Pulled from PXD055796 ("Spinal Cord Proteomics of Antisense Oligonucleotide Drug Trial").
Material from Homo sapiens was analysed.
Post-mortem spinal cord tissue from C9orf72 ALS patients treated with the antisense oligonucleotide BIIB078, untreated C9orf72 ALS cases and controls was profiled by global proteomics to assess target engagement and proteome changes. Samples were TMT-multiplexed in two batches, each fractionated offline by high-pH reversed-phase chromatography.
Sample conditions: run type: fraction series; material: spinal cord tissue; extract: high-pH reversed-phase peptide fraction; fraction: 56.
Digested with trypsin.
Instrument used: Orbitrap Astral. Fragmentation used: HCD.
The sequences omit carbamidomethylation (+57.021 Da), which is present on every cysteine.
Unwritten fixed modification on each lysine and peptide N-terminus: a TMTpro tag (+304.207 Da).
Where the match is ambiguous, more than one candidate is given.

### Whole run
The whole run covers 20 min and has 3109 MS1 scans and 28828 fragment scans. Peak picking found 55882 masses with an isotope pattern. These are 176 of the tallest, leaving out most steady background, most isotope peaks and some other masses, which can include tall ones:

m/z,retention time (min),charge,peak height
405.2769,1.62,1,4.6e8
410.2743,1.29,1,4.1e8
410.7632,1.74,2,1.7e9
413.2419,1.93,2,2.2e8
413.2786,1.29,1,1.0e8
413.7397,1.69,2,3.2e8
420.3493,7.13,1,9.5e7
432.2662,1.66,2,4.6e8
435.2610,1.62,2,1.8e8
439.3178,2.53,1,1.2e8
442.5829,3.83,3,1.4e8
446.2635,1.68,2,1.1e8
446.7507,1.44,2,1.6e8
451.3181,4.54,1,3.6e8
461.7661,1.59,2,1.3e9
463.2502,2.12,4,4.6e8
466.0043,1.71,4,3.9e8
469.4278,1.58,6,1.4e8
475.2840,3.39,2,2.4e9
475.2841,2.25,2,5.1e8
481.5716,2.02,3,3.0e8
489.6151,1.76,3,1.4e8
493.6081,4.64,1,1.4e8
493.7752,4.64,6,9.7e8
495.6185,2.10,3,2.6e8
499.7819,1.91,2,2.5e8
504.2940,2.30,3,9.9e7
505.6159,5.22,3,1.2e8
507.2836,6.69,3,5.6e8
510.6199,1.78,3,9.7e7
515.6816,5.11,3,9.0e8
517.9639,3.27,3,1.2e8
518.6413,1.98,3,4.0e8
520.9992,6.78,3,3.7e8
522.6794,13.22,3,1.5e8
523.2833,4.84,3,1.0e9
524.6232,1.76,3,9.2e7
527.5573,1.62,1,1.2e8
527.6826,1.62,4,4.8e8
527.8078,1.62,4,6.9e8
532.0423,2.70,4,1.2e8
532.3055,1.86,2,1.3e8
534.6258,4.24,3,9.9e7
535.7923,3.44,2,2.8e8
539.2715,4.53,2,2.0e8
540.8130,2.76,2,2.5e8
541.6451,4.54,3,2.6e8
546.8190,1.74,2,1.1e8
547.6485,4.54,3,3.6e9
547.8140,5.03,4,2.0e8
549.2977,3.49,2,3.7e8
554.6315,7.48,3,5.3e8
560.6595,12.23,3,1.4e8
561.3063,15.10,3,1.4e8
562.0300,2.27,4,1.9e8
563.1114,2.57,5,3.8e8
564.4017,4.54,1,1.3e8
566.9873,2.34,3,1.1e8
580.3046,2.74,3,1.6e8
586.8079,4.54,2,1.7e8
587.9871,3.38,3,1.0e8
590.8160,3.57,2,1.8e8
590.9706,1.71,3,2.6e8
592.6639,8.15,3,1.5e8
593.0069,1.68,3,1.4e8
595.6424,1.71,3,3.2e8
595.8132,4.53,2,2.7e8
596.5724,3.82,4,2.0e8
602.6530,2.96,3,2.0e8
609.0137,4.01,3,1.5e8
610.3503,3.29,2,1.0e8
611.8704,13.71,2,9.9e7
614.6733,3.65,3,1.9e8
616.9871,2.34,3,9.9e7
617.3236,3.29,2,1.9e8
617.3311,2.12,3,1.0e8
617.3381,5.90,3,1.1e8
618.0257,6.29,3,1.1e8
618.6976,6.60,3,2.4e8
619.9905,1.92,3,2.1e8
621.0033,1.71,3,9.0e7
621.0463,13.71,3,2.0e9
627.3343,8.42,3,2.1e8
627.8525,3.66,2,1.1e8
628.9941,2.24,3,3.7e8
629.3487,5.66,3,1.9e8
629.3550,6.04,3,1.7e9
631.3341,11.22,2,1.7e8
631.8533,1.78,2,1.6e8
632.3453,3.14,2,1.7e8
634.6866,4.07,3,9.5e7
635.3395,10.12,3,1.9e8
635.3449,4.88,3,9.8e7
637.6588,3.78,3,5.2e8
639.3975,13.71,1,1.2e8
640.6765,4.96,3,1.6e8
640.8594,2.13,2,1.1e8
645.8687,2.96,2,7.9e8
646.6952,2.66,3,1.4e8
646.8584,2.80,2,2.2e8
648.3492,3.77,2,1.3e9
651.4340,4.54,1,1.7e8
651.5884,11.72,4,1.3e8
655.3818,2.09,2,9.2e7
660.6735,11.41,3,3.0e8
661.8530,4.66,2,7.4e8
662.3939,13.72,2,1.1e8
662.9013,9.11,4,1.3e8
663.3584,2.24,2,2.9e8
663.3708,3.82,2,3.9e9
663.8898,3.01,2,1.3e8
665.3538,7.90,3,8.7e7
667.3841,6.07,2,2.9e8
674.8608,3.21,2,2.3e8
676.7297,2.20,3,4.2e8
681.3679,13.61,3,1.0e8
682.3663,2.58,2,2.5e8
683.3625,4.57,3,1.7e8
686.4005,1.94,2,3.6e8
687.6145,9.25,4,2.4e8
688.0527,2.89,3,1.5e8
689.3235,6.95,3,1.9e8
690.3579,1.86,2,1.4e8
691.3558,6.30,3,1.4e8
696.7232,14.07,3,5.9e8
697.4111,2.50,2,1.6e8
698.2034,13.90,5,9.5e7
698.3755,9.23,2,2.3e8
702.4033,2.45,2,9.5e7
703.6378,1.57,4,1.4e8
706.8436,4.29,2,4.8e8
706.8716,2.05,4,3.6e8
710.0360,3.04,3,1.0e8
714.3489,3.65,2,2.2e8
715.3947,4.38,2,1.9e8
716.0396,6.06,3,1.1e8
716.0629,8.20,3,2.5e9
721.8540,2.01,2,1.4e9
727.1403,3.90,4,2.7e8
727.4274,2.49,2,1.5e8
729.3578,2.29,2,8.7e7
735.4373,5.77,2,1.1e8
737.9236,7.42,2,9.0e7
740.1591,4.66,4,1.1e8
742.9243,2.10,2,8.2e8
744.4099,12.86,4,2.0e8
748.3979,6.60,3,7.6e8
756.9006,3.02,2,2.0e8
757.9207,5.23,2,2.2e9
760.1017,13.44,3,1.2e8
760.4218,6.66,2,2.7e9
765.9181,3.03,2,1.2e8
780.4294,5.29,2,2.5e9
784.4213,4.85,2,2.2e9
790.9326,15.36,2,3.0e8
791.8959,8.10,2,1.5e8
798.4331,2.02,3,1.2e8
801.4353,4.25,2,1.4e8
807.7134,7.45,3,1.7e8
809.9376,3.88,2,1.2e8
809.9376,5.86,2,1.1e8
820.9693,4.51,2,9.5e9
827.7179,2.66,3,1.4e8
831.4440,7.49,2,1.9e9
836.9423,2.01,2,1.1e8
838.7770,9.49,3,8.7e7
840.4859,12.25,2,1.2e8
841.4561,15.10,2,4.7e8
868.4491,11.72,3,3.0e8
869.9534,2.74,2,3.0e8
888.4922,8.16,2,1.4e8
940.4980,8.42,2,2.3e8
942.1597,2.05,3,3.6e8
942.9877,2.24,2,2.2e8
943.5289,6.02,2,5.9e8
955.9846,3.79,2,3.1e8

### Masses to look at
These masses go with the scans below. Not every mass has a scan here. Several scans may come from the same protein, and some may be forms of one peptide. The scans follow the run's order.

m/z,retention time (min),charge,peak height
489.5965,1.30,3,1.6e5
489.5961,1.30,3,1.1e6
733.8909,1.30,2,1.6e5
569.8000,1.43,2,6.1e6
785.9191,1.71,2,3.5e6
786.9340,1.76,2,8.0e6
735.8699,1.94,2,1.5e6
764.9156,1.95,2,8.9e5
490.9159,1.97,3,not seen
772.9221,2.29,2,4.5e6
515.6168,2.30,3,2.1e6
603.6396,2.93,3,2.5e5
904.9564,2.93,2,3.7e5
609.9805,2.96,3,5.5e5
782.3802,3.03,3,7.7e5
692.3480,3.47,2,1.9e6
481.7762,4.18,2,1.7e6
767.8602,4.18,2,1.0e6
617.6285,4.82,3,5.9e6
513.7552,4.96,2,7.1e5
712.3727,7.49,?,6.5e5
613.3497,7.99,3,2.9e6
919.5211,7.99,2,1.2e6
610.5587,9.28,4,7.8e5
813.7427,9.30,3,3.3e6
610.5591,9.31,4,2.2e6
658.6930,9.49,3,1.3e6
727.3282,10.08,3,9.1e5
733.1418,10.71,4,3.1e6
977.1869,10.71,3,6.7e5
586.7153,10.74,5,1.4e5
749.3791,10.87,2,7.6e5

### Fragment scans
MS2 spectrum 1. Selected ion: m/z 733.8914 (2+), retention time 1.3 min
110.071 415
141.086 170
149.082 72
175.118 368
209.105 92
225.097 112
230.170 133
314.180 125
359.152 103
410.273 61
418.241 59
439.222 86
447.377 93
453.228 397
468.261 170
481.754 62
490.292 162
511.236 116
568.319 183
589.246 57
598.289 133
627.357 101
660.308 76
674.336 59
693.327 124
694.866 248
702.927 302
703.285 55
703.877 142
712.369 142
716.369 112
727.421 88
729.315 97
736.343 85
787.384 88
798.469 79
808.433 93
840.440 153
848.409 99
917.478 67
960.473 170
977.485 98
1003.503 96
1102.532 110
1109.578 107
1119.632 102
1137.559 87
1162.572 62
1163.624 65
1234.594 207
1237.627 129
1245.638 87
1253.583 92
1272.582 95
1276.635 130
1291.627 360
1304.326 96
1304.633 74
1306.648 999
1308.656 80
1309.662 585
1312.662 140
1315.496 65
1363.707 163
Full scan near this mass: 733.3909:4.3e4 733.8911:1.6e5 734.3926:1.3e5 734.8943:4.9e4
Rank 1: GQHQAHSLER, 0.99
Source protein: Myelin proteolipid protein (PLP1, P60201)
Ion assignments: H immonium 110.071 | y1 175.118 | b2 490.292 | b3 627.357 | y6 712.369 | b5-H2O 808.433 | y8 977.485 | b8 1163.624

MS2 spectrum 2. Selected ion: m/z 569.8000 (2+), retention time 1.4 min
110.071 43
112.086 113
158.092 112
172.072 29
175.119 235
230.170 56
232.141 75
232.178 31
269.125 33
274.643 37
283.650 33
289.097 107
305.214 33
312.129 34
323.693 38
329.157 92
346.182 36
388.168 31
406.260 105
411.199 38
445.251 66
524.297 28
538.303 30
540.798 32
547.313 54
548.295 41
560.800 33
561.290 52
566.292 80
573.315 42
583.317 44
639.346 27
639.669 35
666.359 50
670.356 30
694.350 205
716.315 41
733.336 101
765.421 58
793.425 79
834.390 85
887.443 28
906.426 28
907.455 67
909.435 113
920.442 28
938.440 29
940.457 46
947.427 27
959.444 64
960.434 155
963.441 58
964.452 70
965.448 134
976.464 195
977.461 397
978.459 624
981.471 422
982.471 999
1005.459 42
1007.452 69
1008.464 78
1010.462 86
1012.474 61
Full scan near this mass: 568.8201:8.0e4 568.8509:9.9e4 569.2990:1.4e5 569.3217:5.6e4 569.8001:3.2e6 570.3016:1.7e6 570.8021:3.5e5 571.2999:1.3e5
Rank 1: TCQVNGR, 0.99
Source protein: Complement factor B (CFB, P00751)
Ion assignments: R-NH3 immonium 112.086 | y1-NH3 158.092 | y1 175.119 | y2 232.141 | whole tag 305.214 | y3-NH3 329.157 | y3 346.182 | b1 406.260 | y4 445.251 | a2 538.303 | p-H2O^2 560.800 | p-NH3^2 561.290 | b2 566.292 | y5 573.315 | a3 666.359 | b3 694.350 | y6-NH3 716.315 | y6 733.336 | a4 765.421 | b4 793.425 | b5 907.455

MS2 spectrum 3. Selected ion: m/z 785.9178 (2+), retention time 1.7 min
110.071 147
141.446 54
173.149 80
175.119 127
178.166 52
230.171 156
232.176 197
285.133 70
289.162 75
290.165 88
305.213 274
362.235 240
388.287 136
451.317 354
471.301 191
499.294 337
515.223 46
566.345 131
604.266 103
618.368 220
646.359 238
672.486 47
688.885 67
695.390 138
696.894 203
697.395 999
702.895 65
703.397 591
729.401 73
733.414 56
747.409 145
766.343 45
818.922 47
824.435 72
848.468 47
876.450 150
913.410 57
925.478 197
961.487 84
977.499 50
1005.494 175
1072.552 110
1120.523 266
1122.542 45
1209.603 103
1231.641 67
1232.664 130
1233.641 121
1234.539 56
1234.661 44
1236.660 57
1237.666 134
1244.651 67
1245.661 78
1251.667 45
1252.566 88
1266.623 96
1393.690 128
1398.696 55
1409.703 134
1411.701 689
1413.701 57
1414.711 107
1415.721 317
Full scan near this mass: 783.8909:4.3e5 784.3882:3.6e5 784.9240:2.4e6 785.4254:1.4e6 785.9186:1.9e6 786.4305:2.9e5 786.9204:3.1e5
Rank 1: GHFTEEDK, 0.99
Source protein: Hemoglobin subunit gamma-2 (HBG2, P69892) (or a close relative)
Ion assignments: H immonium 110.071 | whole tag 305.213 | b1 362.235 | y1 451.317 | a2 471.301 | b2 499.294 | internal HFTE 515.223 | y2 566.345 | a3 618.368 | b3 646.359 | y3 695.390 | b4-H2O 729.401 | b4 747.409 | y4 824.435 | b5 876.450 | y5 925.478 | a6 977.499 | b6 1005.494 | y6 1072.552 | b7 1120.523 | y7 1209.603

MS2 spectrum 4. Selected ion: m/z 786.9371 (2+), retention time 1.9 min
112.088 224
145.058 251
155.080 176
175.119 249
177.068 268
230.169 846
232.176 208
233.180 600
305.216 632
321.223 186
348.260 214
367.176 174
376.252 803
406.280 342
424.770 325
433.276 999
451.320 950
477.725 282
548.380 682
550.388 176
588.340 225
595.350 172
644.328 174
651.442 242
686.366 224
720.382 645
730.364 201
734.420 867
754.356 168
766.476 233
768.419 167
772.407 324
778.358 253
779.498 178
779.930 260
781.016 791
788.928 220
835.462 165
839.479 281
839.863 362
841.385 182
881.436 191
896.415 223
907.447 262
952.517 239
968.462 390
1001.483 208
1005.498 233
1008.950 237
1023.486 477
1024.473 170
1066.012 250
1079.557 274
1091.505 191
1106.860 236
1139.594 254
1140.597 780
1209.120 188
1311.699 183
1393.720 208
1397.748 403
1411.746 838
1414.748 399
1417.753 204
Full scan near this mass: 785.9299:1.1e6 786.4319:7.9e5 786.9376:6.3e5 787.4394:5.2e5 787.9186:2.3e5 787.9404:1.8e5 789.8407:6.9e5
Rank 1: ATQDSDTVK, 0.99
Source protein: Torsin-1A-interacting protein 1 (TOR1AIP1, Q5JTV8)
Ion assignments: whole tag 305.216 | a1 348.260 | b1 376.252 | y1 451.320 | y2 550.388 | b3-NH3 588.340 | y3 651.442 | b4 720.382 | y4 766.476 | b7-H2O 1005.498 | b7 1023.486 | y7-NH3 1079.557

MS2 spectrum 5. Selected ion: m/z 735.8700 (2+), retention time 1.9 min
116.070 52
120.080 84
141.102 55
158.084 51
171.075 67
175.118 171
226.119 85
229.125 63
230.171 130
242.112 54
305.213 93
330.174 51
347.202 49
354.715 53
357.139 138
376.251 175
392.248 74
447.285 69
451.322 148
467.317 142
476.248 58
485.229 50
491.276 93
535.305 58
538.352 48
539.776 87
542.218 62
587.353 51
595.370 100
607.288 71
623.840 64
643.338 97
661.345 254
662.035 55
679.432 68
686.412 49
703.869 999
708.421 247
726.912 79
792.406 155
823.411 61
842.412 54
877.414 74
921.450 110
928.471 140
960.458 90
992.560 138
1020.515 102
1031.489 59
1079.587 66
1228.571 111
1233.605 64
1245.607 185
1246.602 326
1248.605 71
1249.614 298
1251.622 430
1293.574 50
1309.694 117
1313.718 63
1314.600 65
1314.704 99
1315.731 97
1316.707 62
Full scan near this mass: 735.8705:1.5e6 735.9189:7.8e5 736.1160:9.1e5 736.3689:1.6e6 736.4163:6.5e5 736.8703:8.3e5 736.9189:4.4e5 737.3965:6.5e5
Rank 1: AAM(+15.99)GVNMETAR, 0.90
Source protein: V-type proton ATPase subunit B, brain isoform (ATP6V1B2, P21281) (or a close relative)
Ion assignments: y1 175.118 | y2-NH3 229.125 | whole tag 305.213 | y3-NH3 330.174 | y3 347.202 | b1 376.251 | b2 447.285 | y4 476.248 | y5 607.288 | b5-CH4SO 686.412 | p-CH4SO^2 703.869 | y8 877.414 | y9-CH4SO 960.458 | y10-CH4SO 1031.489

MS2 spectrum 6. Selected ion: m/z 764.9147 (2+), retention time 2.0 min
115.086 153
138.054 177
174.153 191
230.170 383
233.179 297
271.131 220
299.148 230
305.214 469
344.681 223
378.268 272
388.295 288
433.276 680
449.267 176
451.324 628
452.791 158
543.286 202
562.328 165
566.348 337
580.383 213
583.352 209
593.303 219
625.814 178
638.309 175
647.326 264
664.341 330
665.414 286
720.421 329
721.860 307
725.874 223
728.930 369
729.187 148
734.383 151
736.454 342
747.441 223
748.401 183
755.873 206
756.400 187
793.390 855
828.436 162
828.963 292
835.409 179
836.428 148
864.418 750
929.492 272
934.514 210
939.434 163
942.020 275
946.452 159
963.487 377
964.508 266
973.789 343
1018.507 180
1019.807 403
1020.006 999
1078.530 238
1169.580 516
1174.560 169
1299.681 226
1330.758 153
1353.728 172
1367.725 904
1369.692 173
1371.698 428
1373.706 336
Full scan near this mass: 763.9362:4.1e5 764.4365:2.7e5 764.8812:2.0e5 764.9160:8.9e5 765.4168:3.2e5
Rank 1: QCAEAVDK, 0.99
Source protein: E3 ubiquitin-protein ligase XIAP (XIAP, P98170)
Ion assignments: whole tag 305.214 | b1 433.276 | y1 451.324 | y2 566.348 | b2 593.303 | b3-NH3 647.326 | b3 664.341 | y3 665.414 | y4 736.454 | p-NH3^2 756.400 | b4 793.390 | a5 836.428 | b5 864.418 | b6-NH3 946.452 | b6 963.487 | b7 1078.530

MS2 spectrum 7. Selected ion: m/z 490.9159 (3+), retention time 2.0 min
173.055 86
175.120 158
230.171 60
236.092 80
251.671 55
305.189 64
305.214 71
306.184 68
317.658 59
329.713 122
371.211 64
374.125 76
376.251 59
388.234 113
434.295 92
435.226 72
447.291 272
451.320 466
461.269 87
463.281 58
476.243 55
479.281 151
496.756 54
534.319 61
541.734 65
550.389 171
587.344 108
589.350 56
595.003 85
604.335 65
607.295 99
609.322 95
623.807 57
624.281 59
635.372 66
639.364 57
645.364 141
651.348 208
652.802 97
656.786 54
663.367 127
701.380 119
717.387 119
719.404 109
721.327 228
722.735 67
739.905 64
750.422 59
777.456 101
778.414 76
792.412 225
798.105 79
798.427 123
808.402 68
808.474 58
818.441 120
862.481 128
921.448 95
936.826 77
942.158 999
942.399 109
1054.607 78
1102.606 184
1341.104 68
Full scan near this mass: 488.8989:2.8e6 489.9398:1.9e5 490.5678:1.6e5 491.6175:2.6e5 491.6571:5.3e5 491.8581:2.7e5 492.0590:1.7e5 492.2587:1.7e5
The same neutral mass as scan 5, in a different charge state and at about the same time. Shared peaks include that scan's b1, b2, y1, y4 and y5.
Rank 1: AAM(+15.99)GVNMETAR, 0.99
Source protein: V-type proton ATPase subunit B, brain isoform (ATP6V1B2, P21281) (or a close relative)
Ion assignments: y1 175.120 | whole tag 305.214 | b1 376.251 | b2 447.291 | y4 476.243 | y5 607.295 | b4 651.348 | y6 721.327 | b5 750.422

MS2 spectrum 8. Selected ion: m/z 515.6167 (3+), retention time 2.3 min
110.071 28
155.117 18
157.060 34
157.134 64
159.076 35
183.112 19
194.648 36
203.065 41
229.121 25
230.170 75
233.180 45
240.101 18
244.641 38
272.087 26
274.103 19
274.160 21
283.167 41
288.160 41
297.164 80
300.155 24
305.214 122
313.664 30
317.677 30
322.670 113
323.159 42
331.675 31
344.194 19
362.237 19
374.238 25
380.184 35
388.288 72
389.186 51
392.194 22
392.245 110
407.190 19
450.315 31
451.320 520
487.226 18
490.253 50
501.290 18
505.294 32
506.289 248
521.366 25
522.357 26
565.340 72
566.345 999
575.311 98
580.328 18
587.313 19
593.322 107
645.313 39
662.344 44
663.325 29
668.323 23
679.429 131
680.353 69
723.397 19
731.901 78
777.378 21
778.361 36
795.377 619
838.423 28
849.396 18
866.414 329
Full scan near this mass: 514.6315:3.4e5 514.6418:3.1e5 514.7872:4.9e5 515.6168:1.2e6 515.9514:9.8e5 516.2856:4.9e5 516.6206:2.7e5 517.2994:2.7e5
Rank 1: SNSSDALDK, 0.99
Source protein: Heat shock protein HSP 90-alpha (HSP90AA1, P07900) (or a close relative)
Ion assignments: internal SD 203.065 | internal SDA 274.103 | internal DAL 300.155 | whole tag 305.214 | b1 392.245 | y1 451.320 | b2 506.289 | y2 566.345 | b3-H2O 575.311 | b3 593.322 | b4-H2O 662.344 | b4-NH3 663.325 | y3 679.429 | b4 680.353 | b5 795.377 | a6 838.423 | b6-NH3 849.396 | b6 866.414

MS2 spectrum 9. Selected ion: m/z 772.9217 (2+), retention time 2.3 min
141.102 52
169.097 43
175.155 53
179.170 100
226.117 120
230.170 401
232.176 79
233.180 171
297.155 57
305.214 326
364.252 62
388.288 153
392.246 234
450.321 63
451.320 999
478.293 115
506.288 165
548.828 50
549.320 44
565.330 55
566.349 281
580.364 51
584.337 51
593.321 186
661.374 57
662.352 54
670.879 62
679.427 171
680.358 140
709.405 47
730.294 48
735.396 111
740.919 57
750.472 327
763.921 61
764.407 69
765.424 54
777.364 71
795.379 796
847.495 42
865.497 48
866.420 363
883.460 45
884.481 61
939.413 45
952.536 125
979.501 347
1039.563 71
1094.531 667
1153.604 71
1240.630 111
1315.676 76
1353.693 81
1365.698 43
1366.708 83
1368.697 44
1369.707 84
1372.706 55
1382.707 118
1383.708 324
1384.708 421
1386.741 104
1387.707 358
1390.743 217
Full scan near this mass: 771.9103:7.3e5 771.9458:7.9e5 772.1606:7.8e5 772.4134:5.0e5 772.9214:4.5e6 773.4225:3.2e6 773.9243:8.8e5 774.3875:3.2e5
Same neutral mass as scan 8, in a different charge state and at about the same time. The peaks in common include that scan's b2, b3, b4, b5, b6, y1, y2 and y3.
Rank 1: SNSSDALDK, 0.99
Source protein: Heat shock protein HSP 90-alpha (HSP90AA1, P07900) (or a close relative)
Ion assignments: whole tag 305.214 | a1 364.252 | b1 392.246 | y1 451.320 | a2 478.293 | b2 506.288 | y2-NH3 549.320 | a3 565.330 | y2 566.349 | b3 593.321 | b4-H2O 662.352 | y3 679.427 | b4 680.358 | y4 750.472 | p-H2O^2 763.921 | p-NH3^2 764.407 | b5-H2O 777.364 | b5 795.379 | y5-H2O 847.495 | y5 865.497 | b6 866.420 | y6 952.536 | b7 979.501 | y7 1039.563 | b8 1094.531 | y8 1153.604

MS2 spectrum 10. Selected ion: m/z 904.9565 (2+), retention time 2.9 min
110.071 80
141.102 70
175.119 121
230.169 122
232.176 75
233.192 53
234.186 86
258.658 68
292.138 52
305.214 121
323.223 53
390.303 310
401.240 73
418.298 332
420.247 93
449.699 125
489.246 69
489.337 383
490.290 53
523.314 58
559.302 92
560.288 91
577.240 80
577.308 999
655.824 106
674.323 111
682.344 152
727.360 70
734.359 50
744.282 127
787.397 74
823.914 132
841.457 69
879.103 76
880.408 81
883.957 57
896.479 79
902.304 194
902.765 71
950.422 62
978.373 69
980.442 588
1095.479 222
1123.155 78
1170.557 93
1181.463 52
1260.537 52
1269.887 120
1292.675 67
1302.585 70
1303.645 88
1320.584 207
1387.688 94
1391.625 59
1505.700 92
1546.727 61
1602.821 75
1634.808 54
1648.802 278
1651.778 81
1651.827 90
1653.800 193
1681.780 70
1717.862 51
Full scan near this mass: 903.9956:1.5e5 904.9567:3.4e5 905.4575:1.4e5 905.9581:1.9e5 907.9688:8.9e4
Rank 1: LAPQN(+0.98)GGSSDAPAYR, 0.99
Source protein: Torsin-1A-interacting protein 1 (TOR1AIP1, Q5JTV8)
Ion assignments: y1 175.119 | whole tag 305.214 | a1 390.303 | b1 418.298 | y4-NH3 489.246 | b2 489.337 | y5-NH3 560.288 | y5 577.308 | y6-H2O 674.323 | y10 980.442 | y11 1095.479 | y13-H2O 1302.585 | b11 1303.645 | y13 1320.584 | y14 1391.625 | b14 1634.808

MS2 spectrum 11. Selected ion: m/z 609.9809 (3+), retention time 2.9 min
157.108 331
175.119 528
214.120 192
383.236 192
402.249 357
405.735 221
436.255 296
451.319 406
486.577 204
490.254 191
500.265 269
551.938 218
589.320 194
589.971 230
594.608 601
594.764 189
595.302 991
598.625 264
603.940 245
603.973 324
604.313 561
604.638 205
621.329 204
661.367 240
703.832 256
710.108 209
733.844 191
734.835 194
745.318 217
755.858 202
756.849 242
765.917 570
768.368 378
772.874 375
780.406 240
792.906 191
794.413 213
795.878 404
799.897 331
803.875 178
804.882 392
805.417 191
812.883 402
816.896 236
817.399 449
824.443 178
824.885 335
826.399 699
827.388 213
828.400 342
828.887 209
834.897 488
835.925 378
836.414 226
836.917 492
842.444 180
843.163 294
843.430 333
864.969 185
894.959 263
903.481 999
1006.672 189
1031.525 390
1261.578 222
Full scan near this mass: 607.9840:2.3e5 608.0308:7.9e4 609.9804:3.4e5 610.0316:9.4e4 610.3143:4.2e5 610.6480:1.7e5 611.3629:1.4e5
Rank 1: MELERPGGNEITR, carrying a sodium ion in place of a proton (+21.982 Da) at an undetermined site, 0.40
Source protein: Fibrinogen alpha chain (FGA, P02671), if the peptide is right
Ion assignments: y1-H2O 157.108 | y1 175.119 | b1 436.255 | y9^2 500.265 | p-H2O^3 603.973 | p-NH3^3 604.313 | y11^2 621.329 | b11-NH3^2 768.368 | y8-NH3 826.399 | y8 843.430

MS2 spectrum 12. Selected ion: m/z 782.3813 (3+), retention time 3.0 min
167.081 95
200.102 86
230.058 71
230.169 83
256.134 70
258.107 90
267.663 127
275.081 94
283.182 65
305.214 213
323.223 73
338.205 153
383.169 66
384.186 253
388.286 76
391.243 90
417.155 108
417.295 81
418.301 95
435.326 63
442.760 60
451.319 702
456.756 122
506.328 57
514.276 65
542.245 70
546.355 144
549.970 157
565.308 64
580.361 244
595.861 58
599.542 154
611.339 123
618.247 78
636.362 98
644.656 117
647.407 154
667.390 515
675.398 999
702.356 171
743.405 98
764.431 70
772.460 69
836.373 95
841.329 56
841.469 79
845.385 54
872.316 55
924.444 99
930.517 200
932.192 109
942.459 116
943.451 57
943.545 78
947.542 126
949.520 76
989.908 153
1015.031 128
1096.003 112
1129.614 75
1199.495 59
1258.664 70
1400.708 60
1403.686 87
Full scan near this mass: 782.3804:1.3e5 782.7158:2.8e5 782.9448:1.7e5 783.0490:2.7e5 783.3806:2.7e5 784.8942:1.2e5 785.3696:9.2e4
Rank 1: LQEPSAQANCCDSEK, 0.99
Source protein: EMILIN-2 (EMILIN2, Q9BXX0)
Ion assignments: internal AQ 200.102 | internal QE 258.107 | internal NC 275.081 | whole tag 305.214 | internal PSAQ 384.186 | b1 418.301 | y1 451.319 | b2 546.355 | y2 580.361 | a3 647.407 | y3 667.390 | b3 675.398 | b5-H2O 841.469 | y5-H2O 924.444 | b6 930.517 | b8 1129.614 | y7-NH3 1199.495 | b10 1403.686

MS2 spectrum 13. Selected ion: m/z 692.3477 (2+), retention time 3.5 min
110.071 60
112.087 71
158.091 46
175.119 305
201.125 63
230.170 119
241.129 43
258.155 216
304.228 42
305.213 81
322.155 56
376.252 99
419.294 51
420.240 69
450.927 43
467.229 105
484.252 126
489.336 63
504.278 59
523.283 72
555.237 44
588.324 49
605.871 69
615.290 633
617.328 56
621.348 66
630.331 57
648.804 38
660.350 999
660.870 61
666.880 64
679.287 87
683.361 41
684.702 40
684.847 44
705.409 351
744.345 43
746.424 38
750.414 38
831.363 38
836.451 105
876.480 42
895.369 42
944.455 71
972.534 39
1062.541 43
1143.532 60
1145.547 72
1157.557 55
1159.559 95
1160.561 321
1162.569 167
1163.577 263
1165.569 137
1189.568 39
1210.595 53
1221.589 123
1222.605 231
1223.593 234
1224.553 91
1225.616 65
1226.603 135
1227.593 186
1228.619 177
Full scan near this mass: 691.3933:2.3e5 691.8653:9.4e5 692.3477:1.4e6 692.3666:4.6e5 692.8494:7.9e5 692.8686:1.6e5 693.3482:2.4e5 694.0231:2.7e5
Rank 1: ALTDMPQ(+0.98)M(+15.99)R, 0.98
Source protein: Fibrinogen alpha chain (FGA, P02671)
Ion assignments: R-NH3 immonium 112.087 | y1-NH3 158.091 | y1 175.119 | y2-CH4SO 258.155 | whole tag 305.213 | y2 322.155 | b1 376.252 | y4-CH4SO 484.252 | b2 489.336 | y5-CH4SO 615.290 | p-CH4SO^2 660.350 | y5 679.287 | b4 705.409 | y7-CH4SO 831.363 | b5 836.451 | y7 895.369 | y8-CH4SO 944.455 | b7 1062.541

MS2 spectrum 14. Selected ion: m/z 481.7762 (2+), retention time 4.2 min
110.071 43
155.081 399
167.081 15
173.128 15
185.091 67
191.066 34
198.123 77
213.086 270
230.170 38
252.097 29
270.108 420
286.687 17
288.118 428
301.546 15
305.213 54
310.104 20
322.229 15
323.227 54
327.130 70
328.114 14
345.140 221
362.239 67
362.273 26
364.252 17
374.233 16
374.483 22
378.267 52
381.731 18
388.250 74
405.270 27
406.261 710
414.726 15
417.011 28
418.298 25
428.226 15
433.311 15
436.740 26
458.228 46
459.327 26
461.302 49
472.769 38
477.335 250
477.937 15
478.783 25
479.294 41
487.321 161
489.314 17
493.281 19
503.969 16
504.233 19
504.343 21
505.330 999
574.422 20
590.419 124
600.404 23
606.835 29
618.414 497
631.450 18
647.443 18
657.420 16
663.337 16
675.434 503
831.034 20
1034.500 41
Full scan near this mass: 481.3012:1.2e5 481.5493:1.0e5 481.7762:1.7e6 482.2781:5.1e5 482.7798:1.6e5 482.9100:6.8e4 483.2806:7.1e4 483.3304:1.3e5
Rank 1: TVIGPDG, 0.95
Source protein: Fibrinogen alpha chain (FGA, P02671)
Ion assignments: internal GP 155.081 | internal PD-CO 185.091 | y2 191.066 | internal PD 213.086 | y3-H2O 270.108 | y3 288.118 | whole tag 305.213 | y4-H2O 327.130 | y4 345.140 | a1 378.267 | b1 406.261 | y5 458.228 | p-H2O^2 472.769 | a2 477.335 | b2-H2O 487.321 | b2 505.330 | a3 590.419 | b3-H2O 600.404 | b3 618.414 | a4 647.443 | b4-H2O 657.420 | b4 675.434

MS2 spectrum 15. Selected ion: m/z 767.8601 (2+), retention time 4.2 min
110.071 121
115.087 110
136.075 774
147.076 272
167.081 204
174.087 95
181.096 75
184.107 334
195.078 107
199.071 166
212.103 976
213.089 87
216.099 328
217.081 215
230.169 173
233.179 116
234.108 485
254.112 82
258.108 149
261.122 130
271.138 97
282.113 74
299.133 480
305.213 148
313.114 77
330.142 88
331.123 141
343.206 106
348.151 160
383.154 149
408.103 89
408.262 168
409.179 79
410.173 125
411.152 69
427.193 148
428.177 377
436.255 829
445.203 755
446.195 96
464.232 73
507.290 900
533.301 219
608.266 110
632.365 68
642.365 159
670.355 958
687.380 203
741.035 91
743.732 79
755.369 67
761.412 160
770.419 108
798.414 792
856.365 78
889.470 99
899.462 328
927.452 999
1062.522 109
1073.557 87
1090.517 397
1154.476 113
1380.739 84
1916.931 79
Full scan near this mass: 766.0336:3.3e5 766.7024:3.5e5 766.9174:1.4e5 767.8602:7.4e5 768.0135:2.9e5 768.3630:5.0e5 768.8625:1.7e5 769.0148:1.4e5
Rank 1: MAYQEYPNSQ, 0.99
Source protein: Microtubule-associated protein 4 (MAP4, P27816)
Ion assignments: Y immonium 136.075 | y1 147.076 | internal PN-CO 184.107 | internal PN 212.103 | y2-H2O 216.099 | y2-NH3 217.081 | y2 234.108 | internal QE 258.108 | internal YP 261.122 | internal PNS 299.133 | whole tag 305.213 | y3-H2O 330.142 | y3-NH3 331.123 | y3 348.151 | a1 408.262 | y4-H2O 427.193 | y4-NH3 428.177 | b1 436.255 | y4 445.203 | b2 507.290 | y5 608.266 | a3 642.365 | b3 670.355 | a4 770.419 | b4 798.414 | a5 899.462 | b5 927.452 | a6 1062.522 | b6 1090.517

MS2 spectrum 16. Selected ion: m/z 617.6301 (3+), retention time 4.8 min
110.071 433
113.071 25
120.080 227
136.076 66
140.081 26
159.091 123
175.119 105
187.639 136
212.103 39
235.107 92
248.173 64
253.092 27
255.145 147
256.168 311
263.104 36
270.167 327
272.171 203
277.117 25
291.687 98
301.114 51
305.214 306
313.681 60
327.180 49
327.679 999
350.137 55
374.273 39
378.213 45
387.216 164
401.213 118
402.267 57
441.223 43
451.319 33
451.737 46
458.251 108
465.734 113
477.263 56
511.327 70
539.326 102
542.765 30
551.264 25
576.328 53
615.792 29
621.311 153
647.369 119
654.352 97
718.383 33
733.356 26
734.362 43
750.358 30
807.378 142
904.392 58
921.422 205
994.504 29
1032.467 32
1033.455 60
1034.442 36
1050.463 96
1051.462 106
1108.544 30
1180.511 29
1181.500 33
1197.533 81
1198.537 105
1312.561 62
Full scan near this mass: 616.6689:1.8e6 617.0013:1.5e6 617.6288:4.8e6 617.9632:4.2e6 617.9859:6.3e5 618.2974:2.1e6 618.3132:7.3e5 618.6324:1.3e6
Rank 1: PHDFENGEYWPR, 0.99
Source protein: Complement factor B (CFB, P00751)
Ion assignments: H immonium 110.071 | F immonium 120.080 | Y immonium 136.076 | W immonium 159.091 | y1 175.119 | internal DF-CO 235.107 | internal HD 253.092 | y2-NH3 255.145 | internal DF 263.104 | b2^2 270.167 | y2 272.171 | internal FE 277.117 | internal ENG 301.114 | whole tag 305.214 | b3^2 327.679 | internal GEY 350.137 | a1 374.273 | b4^2 401.213 | b1 402.267 | y3-NH3 441.223 | y3 458.251 | b5^2 465.734 | a2 511.327 | b2 539.326 | b7^2 551.264 | b8^2 615.792 | y4 621.311 | b3 654.352 | y5 750.358 | y6 807.378 | y7-NH3 904.392 | y7 921.422 | y8 1050.463 | y8 M+1 1051.462 | y9-NH3 1180.511 | y9 1197.533 | y9 M+1 1198.537 | y10 1312.561

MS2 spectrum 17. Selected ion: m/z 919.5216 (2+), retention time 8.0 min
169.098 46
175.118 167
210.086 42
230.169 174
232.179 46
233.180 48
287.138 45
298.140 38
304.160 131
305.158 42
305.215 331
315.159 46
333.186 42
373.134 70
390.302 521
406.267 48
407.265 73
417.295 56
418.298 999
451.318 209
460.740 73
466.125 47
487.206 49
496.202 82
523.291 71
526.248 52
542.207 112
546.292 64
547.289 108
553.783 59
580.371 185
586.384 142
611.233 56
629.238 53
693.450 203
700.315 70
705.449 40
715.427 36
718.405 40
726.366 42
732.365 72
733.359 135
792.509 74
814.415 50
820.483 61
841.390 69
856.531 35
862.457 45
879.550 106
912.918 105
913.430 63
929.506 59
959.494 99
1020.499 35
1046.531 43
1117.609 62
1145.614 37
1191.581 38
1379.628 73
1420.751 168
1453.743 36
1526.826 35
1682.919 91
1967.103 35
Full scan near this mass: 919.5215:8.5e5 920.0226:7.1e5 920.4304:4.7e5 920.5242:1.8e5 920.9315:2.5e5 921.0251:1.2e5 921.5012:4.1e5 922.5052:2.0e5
Rank 1: LPAEEDSVLEK, 0.99
Source protein: Microtubule-associated protein 4 (MAP4, P27816)
Ion assignments: internal PA 169.098 | internal PAE 298.140 | whole tag 305.215 | a1 390.302 | b1 418.298 | y1 451.318 | internal PAEED 542.207 | y2 580.371 | b3 586.384 | internal PAEEDS 629.238 | y3 693.450 | b4 715.427 | y4 792.509 | y5 879.550 | b6 959.494 | b7 1046.531 | a8 1117.609 | b8 1145.614 | y10 1420.751

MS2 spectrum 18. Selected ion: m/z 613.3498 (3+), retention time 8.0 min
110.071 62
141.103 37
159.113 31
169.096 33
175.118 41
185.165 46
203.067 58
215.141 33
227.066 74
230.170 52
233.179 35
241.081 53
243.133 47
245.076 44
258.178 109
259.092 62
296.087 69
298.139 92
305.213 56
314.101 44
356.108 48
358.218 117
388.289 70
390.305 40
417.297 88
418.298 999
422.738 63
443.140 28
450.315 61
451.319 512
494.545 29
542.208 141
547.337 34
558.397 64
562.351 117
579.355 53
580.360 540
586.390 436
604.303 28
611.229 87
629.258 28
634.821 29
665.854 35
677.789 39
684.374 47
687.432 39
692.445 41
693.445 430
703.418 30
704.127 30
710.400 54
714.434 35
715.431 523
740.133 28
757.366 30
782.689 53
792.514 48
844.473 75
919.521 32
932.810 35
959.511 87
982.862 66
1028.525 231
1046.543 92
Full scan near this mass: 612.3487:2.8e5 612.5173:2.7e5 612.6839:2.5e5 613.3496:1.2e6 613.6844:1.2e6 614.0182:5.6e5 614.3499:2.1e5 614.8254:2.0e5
The same neutral mass as scan 17, at another charge and at about the same time. The peaks in common include scan 17's b1, b3, b4, y1, y2, y3 and y4.
Rank 1: LPAEEDSVLEK, 0.99
Source protein: Microtubule-associated protein 4 (MAP4, P27816)
Ion assignments: internal PA-CO 141.103 | internal PA 169.096 | internal DS 203.067 | internal LE-CO 215.141 | internal ED-H2O 227.066 | internal EE-H2O 241.081 | internal LE 243.133 | internal ED 245.076 | internal EE 259.092 | internal PAE 298.139 | whole tag 305.213 | a1 390.305 | b1 418.298 | y1 451.319 | internal PAEED 542.208 | a3 558.397 | y2-H2O 562.351 | y2 580.360 | b3 586.390 | a4 687.432 | y3 693.445 | b4 715.431 | y4 792.514 | b5 844.473 | p^2 919.521 | b7-H2O 1028.525

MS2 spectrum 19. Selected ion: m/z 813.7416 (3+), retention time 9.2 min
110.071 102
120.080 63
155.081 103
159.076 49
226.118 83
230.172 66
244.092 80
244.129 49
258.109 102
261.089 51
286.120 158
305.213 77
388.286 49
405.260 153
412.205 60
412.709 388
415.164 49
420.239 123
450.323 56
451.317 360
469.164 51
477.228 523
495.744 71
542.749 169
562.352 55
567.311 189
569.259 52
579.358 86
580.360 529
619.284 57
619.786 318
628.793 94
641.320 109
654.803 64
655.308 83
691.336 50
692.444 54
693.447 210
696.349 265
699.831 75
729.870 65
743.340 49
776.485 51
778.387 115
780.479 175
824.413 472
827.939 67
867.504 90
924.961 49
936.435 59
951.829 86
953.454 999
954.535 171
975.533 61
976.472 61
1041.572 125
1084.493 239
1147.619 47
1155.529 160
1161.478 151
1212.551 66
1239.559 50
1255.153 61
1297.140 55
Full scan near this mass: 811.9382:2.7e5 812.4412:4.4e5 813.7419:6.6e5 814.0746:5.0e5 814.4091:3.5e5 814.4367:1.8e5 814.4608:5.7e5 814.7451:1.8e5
Rank 1: DFEQEMATAASSSSLEK, 0.99
Source protein: Actin, cytoplasmic 2 (ACTG1, P63261) (or a close relative)
Ion assignments: F immonium 120.080 | internal AS 159.076 | internal ATA-H2O 226.118 | internal ATA 244.129 | internal EQ 258.109 | internal EM 261.089 | whole tag 305.213 | b1 420.239 | y1 451.317 | y2-H2O 562.352 | b2 567.311 | y2 580.360 | y3 693.447 | b3 696.349 | y4 780.479 | b4 824.413 | y5 867.504 | b5-NH3 936.435 | b5 953.454 | y6 954.535 | y7 1041.572 | b6 1084.493 | b7 1155.529 | b8-NH3 1239.559

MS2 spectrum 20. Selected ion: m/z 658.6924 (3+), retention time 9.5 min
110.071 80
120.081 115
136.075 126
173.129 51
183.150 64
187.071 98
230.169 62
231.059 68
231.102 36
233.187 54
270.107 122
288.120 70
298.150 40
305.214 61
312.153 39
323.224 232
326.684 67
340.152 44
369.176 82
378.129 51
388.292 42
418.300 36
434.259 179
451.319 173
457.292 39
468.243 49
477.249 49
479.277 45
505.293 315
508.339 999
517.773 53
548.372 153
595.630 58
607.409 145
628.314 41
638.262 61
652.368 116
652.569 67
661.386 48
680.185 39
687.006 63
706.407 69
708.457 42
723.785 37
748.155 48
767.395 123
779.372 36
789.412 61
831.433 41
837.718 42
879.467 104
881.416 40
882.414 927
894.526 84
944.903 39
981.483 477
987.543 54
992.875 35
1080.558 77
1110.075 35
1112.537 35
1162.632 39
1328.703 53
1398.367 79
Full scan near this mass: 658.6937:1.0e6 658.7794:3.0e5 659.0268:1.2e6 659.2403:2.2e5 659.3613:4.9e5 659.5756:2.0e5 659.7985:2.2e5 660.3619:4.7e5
Rank 1: EAFDDVVGETVGK, 0.99
Source protein: Microtubule-associated protein 4 (MAP4, P27816)
Ion assignments: F immonium 120.081 | internal GE 187.071 | internal DD 231.059 | internal GET-H2O 270.107 | internal GET 288.120 | whole tag 305.214 | internal FDD 378.129 | b1 434.259 | y1 451.319 | b2 505.293 | y2 508.339 | y3 607.409 | b3 652.368 | y4 708.457 | b4 767.395 | b5 882.414 | y6 894.526 | b6 981.483 | p^2 987.543 | b7 1080.558

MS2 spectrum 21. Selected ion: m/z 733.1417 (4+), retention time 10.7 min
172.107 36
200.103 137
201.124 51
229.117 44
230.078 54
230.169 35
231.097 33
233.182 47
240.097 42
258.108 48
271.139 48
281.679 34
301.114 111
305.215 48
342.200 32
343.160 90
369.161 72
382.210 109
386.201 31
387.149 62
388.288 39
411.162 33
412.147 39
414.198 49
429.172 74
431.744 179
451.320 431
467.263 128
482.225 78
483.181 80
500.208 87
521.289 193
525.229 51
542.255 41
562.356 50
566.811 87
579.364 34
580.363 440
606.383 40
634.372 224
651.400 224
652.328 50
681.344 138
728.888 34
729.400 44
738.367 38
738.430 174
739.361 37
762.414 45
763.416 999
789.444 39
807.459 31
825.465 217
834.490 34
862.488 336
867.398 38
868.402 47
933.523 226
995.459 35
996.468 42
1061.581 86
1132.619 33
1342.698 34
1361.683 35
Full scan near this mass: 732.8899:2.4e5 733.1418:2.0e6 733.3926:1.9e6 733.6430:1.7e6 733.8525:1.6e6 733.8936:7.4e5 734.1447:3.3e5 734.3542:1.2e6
Rank 1: SEIEVAQANDIISSTEISSAEK, 0.99
Source protein: Microtubule-associated protein 4 (MAP4, P27816)
Ion assignments: internal AQ-CO 172.107 | internal AQ 200.103 | internal IS 201.124 | internal EV 229.117 | internal ND 230.078 | internal TE 231.097 | internal AQA 271.139 | y2-H2O^2 281.679 | internal AND 301.114 | whole tag 305.215 | internal IEV 342.200 | internal NDI 343.160 | internal ANDI 414.198 | internal QAND 429.172 | y1 451.320 | b2 521.289 | y2-H2O 562.356 | y2 580.363 | a3 606.383 | b3 634.372 | y3 651.400 | p-NH3^4 728.888 | y4 738.430 | b4 763.416 | y5-H2O 807.459 | y5 825.465 | a5 834.490 | b5 862.488 | b6 933.523 | b7 1061.581 | b8 1132.619 | y10 1342.698 | b10 1361.683

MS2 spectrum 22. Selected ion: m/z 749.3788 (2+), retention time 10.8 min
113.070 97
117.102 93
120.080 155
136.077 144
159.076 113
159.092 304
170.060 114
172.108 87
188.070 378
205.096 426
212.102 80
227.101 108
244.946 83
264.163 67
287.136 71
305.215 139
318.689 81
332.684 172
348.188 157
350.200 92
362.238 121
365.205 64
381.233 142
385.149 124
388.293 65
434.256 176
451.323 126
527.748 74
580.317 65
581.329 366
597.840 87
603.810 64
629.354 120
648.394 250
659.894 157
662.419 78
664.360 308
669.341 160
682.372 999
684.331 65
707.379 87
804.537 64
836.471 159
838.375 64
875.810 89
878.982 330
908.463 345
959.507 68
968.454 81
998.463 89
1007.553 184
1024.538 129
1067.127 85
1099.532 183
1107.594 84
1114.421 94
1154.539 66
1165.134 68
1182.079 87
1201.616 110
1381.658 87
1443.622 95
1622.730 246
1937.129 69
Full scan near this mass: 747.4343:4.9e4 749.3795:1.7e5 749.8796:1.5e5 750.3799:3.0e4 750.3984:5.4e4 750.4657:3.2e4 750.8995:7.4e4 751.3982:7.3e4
Rank 1: EFTPEVQASW, 0.99
Source protein: Hemoglobin subunit gamma-2 (HBG2, P69892) (or a close relative)
Ion assignments: F immonium 120.080 | W immonium 159.092 | y1 205.096 | internal QAS 287.136 | whole tag 305.215 | b1 434.256 | b2 581.329 | b3-H2O 664.360 | b3 682.372 | b5 908.463 | b6 1007.553

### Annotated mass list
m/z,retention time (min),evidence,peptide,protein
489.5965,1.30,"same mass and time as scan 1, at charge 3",GQHQAHSLER,PLP1
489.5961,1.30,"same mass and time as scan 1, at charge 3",GQHQAHSLER,PLP1
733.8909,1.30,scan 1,GQHQAHSLER,PLP1
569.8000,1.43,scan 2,TCQVNGR,CFB
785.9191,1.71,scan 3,GHFTEEDK,HBG2 (or a close relative)
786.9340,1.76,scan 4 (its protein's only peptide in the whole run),ATQDSDTVK,TOR1AIP1 (rests on one peptide)
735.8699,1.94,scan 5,AAM(+15.99)GVNMETAR,ATP6V1B2 (or a close relative)
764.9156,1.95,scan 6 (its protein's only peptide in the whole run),QCAEAVDK,XIAP (rests on one peptide)
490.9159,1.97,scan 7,AAM(+15.99)GVNMETAR,ATP6V1B2 (or a close relative)
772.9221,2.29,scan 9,SNSSDALDK,HSP90AA1 (or a close relative)
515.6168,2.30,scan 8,SNSSDALDK,HSP90AA1 (or a close relative)
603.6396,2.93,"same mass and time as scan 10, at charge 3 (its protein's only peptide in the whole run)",LAPQN(+0.98)GGSSDAPAYR,TOR1AIP1 (rests on one peptide)
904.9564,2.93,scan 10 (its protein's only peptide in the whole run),LAPQN(+0.98)GGSSDAPAYR,TOR1AIP1 (rests on one peptide)
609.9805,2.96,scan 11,"MELERPGGNEITR, carrying a sodium ion in place of a proton (+21.982 Da) at an undetermined site (only a guess)","FGA, if the peptide is right"
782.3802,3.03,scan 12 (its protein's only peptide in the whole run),LQEPSAQANCCDSEK,EMILIN2 (rests on one peptide)
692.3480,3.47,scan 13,ALTDMPQ(+0.98)M(+15.99)R,FGA
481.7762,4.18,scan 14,TVIGPDG,FGA
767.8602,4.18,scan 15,MAYQEYPNSQ,MAP4
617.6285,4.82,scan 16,PHDFENGEYWPR,CFB
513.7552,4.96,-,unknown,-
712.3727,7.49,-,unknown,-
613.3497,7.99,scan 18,LPAEEDSVLEK,MAP4
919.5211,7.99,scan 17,LPAEEDSVLEK,MAP4
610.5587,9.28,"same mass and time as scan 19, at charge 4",DFEQEMATAASSSSLEK,ACTG1 (or a close relative)
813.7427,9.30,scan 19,DFEQEMATAASSSSLEK,ACTG1 (or a close relative)
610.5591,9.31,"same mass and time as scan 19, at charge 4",DFEQEMATAASSSSLEK,ACTG1 (or a close relative)
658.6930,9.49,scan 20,EAFDDVVGETVGK,MAP4
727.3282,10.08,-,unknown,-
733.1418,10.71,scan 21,SEIEVAQANDIISSTEISSAEK,MAP4
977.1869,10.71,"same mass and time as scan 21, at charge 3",SEIEVAQANDIISSTEISSAEK,MAP4
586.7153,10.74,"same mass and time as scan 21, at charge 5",SEIEVAQANDIISSTEISSAEK,MAP4
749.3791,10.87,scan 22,EFTPEVQASW,HBG2 (or a close relative)

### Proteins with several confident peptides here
- Scans 2 and 16: 2 peptides of Complement factor B (CFB, P00751). These scans cover residues 106-117 and 144-150 of its 764 residues.
- Scans 3 and 22: 2 peptides of Hemoglobin subunit gamma-2 (HBG2, P69892). These scans cover residues 2-9 and 122-131 of its 147 residues. Each could also come from a close relative.
- Scans 4 and 10: 2 peptides of Torsin-1A-interacting protein 1 (TOR1AIP1, Q5JTV8). These scans cover residues 32-46 and 450-458 of its 583 residues.
- Scans 13 and 14: 2 peptides of Fibrinogen alpha chain (FGA, P02671). These scans cover residues 250-258 and 468-474 of its 866 residues. Scan 11 may belong here too.
- Scans 15, 17, 18, 20 and 21: 4 peptides of Microtubule-associated protein 4 (MAP4, P27816). These scans cover residues 32-44, 108-117, 414-435 and 637-647 of its 1152 residues.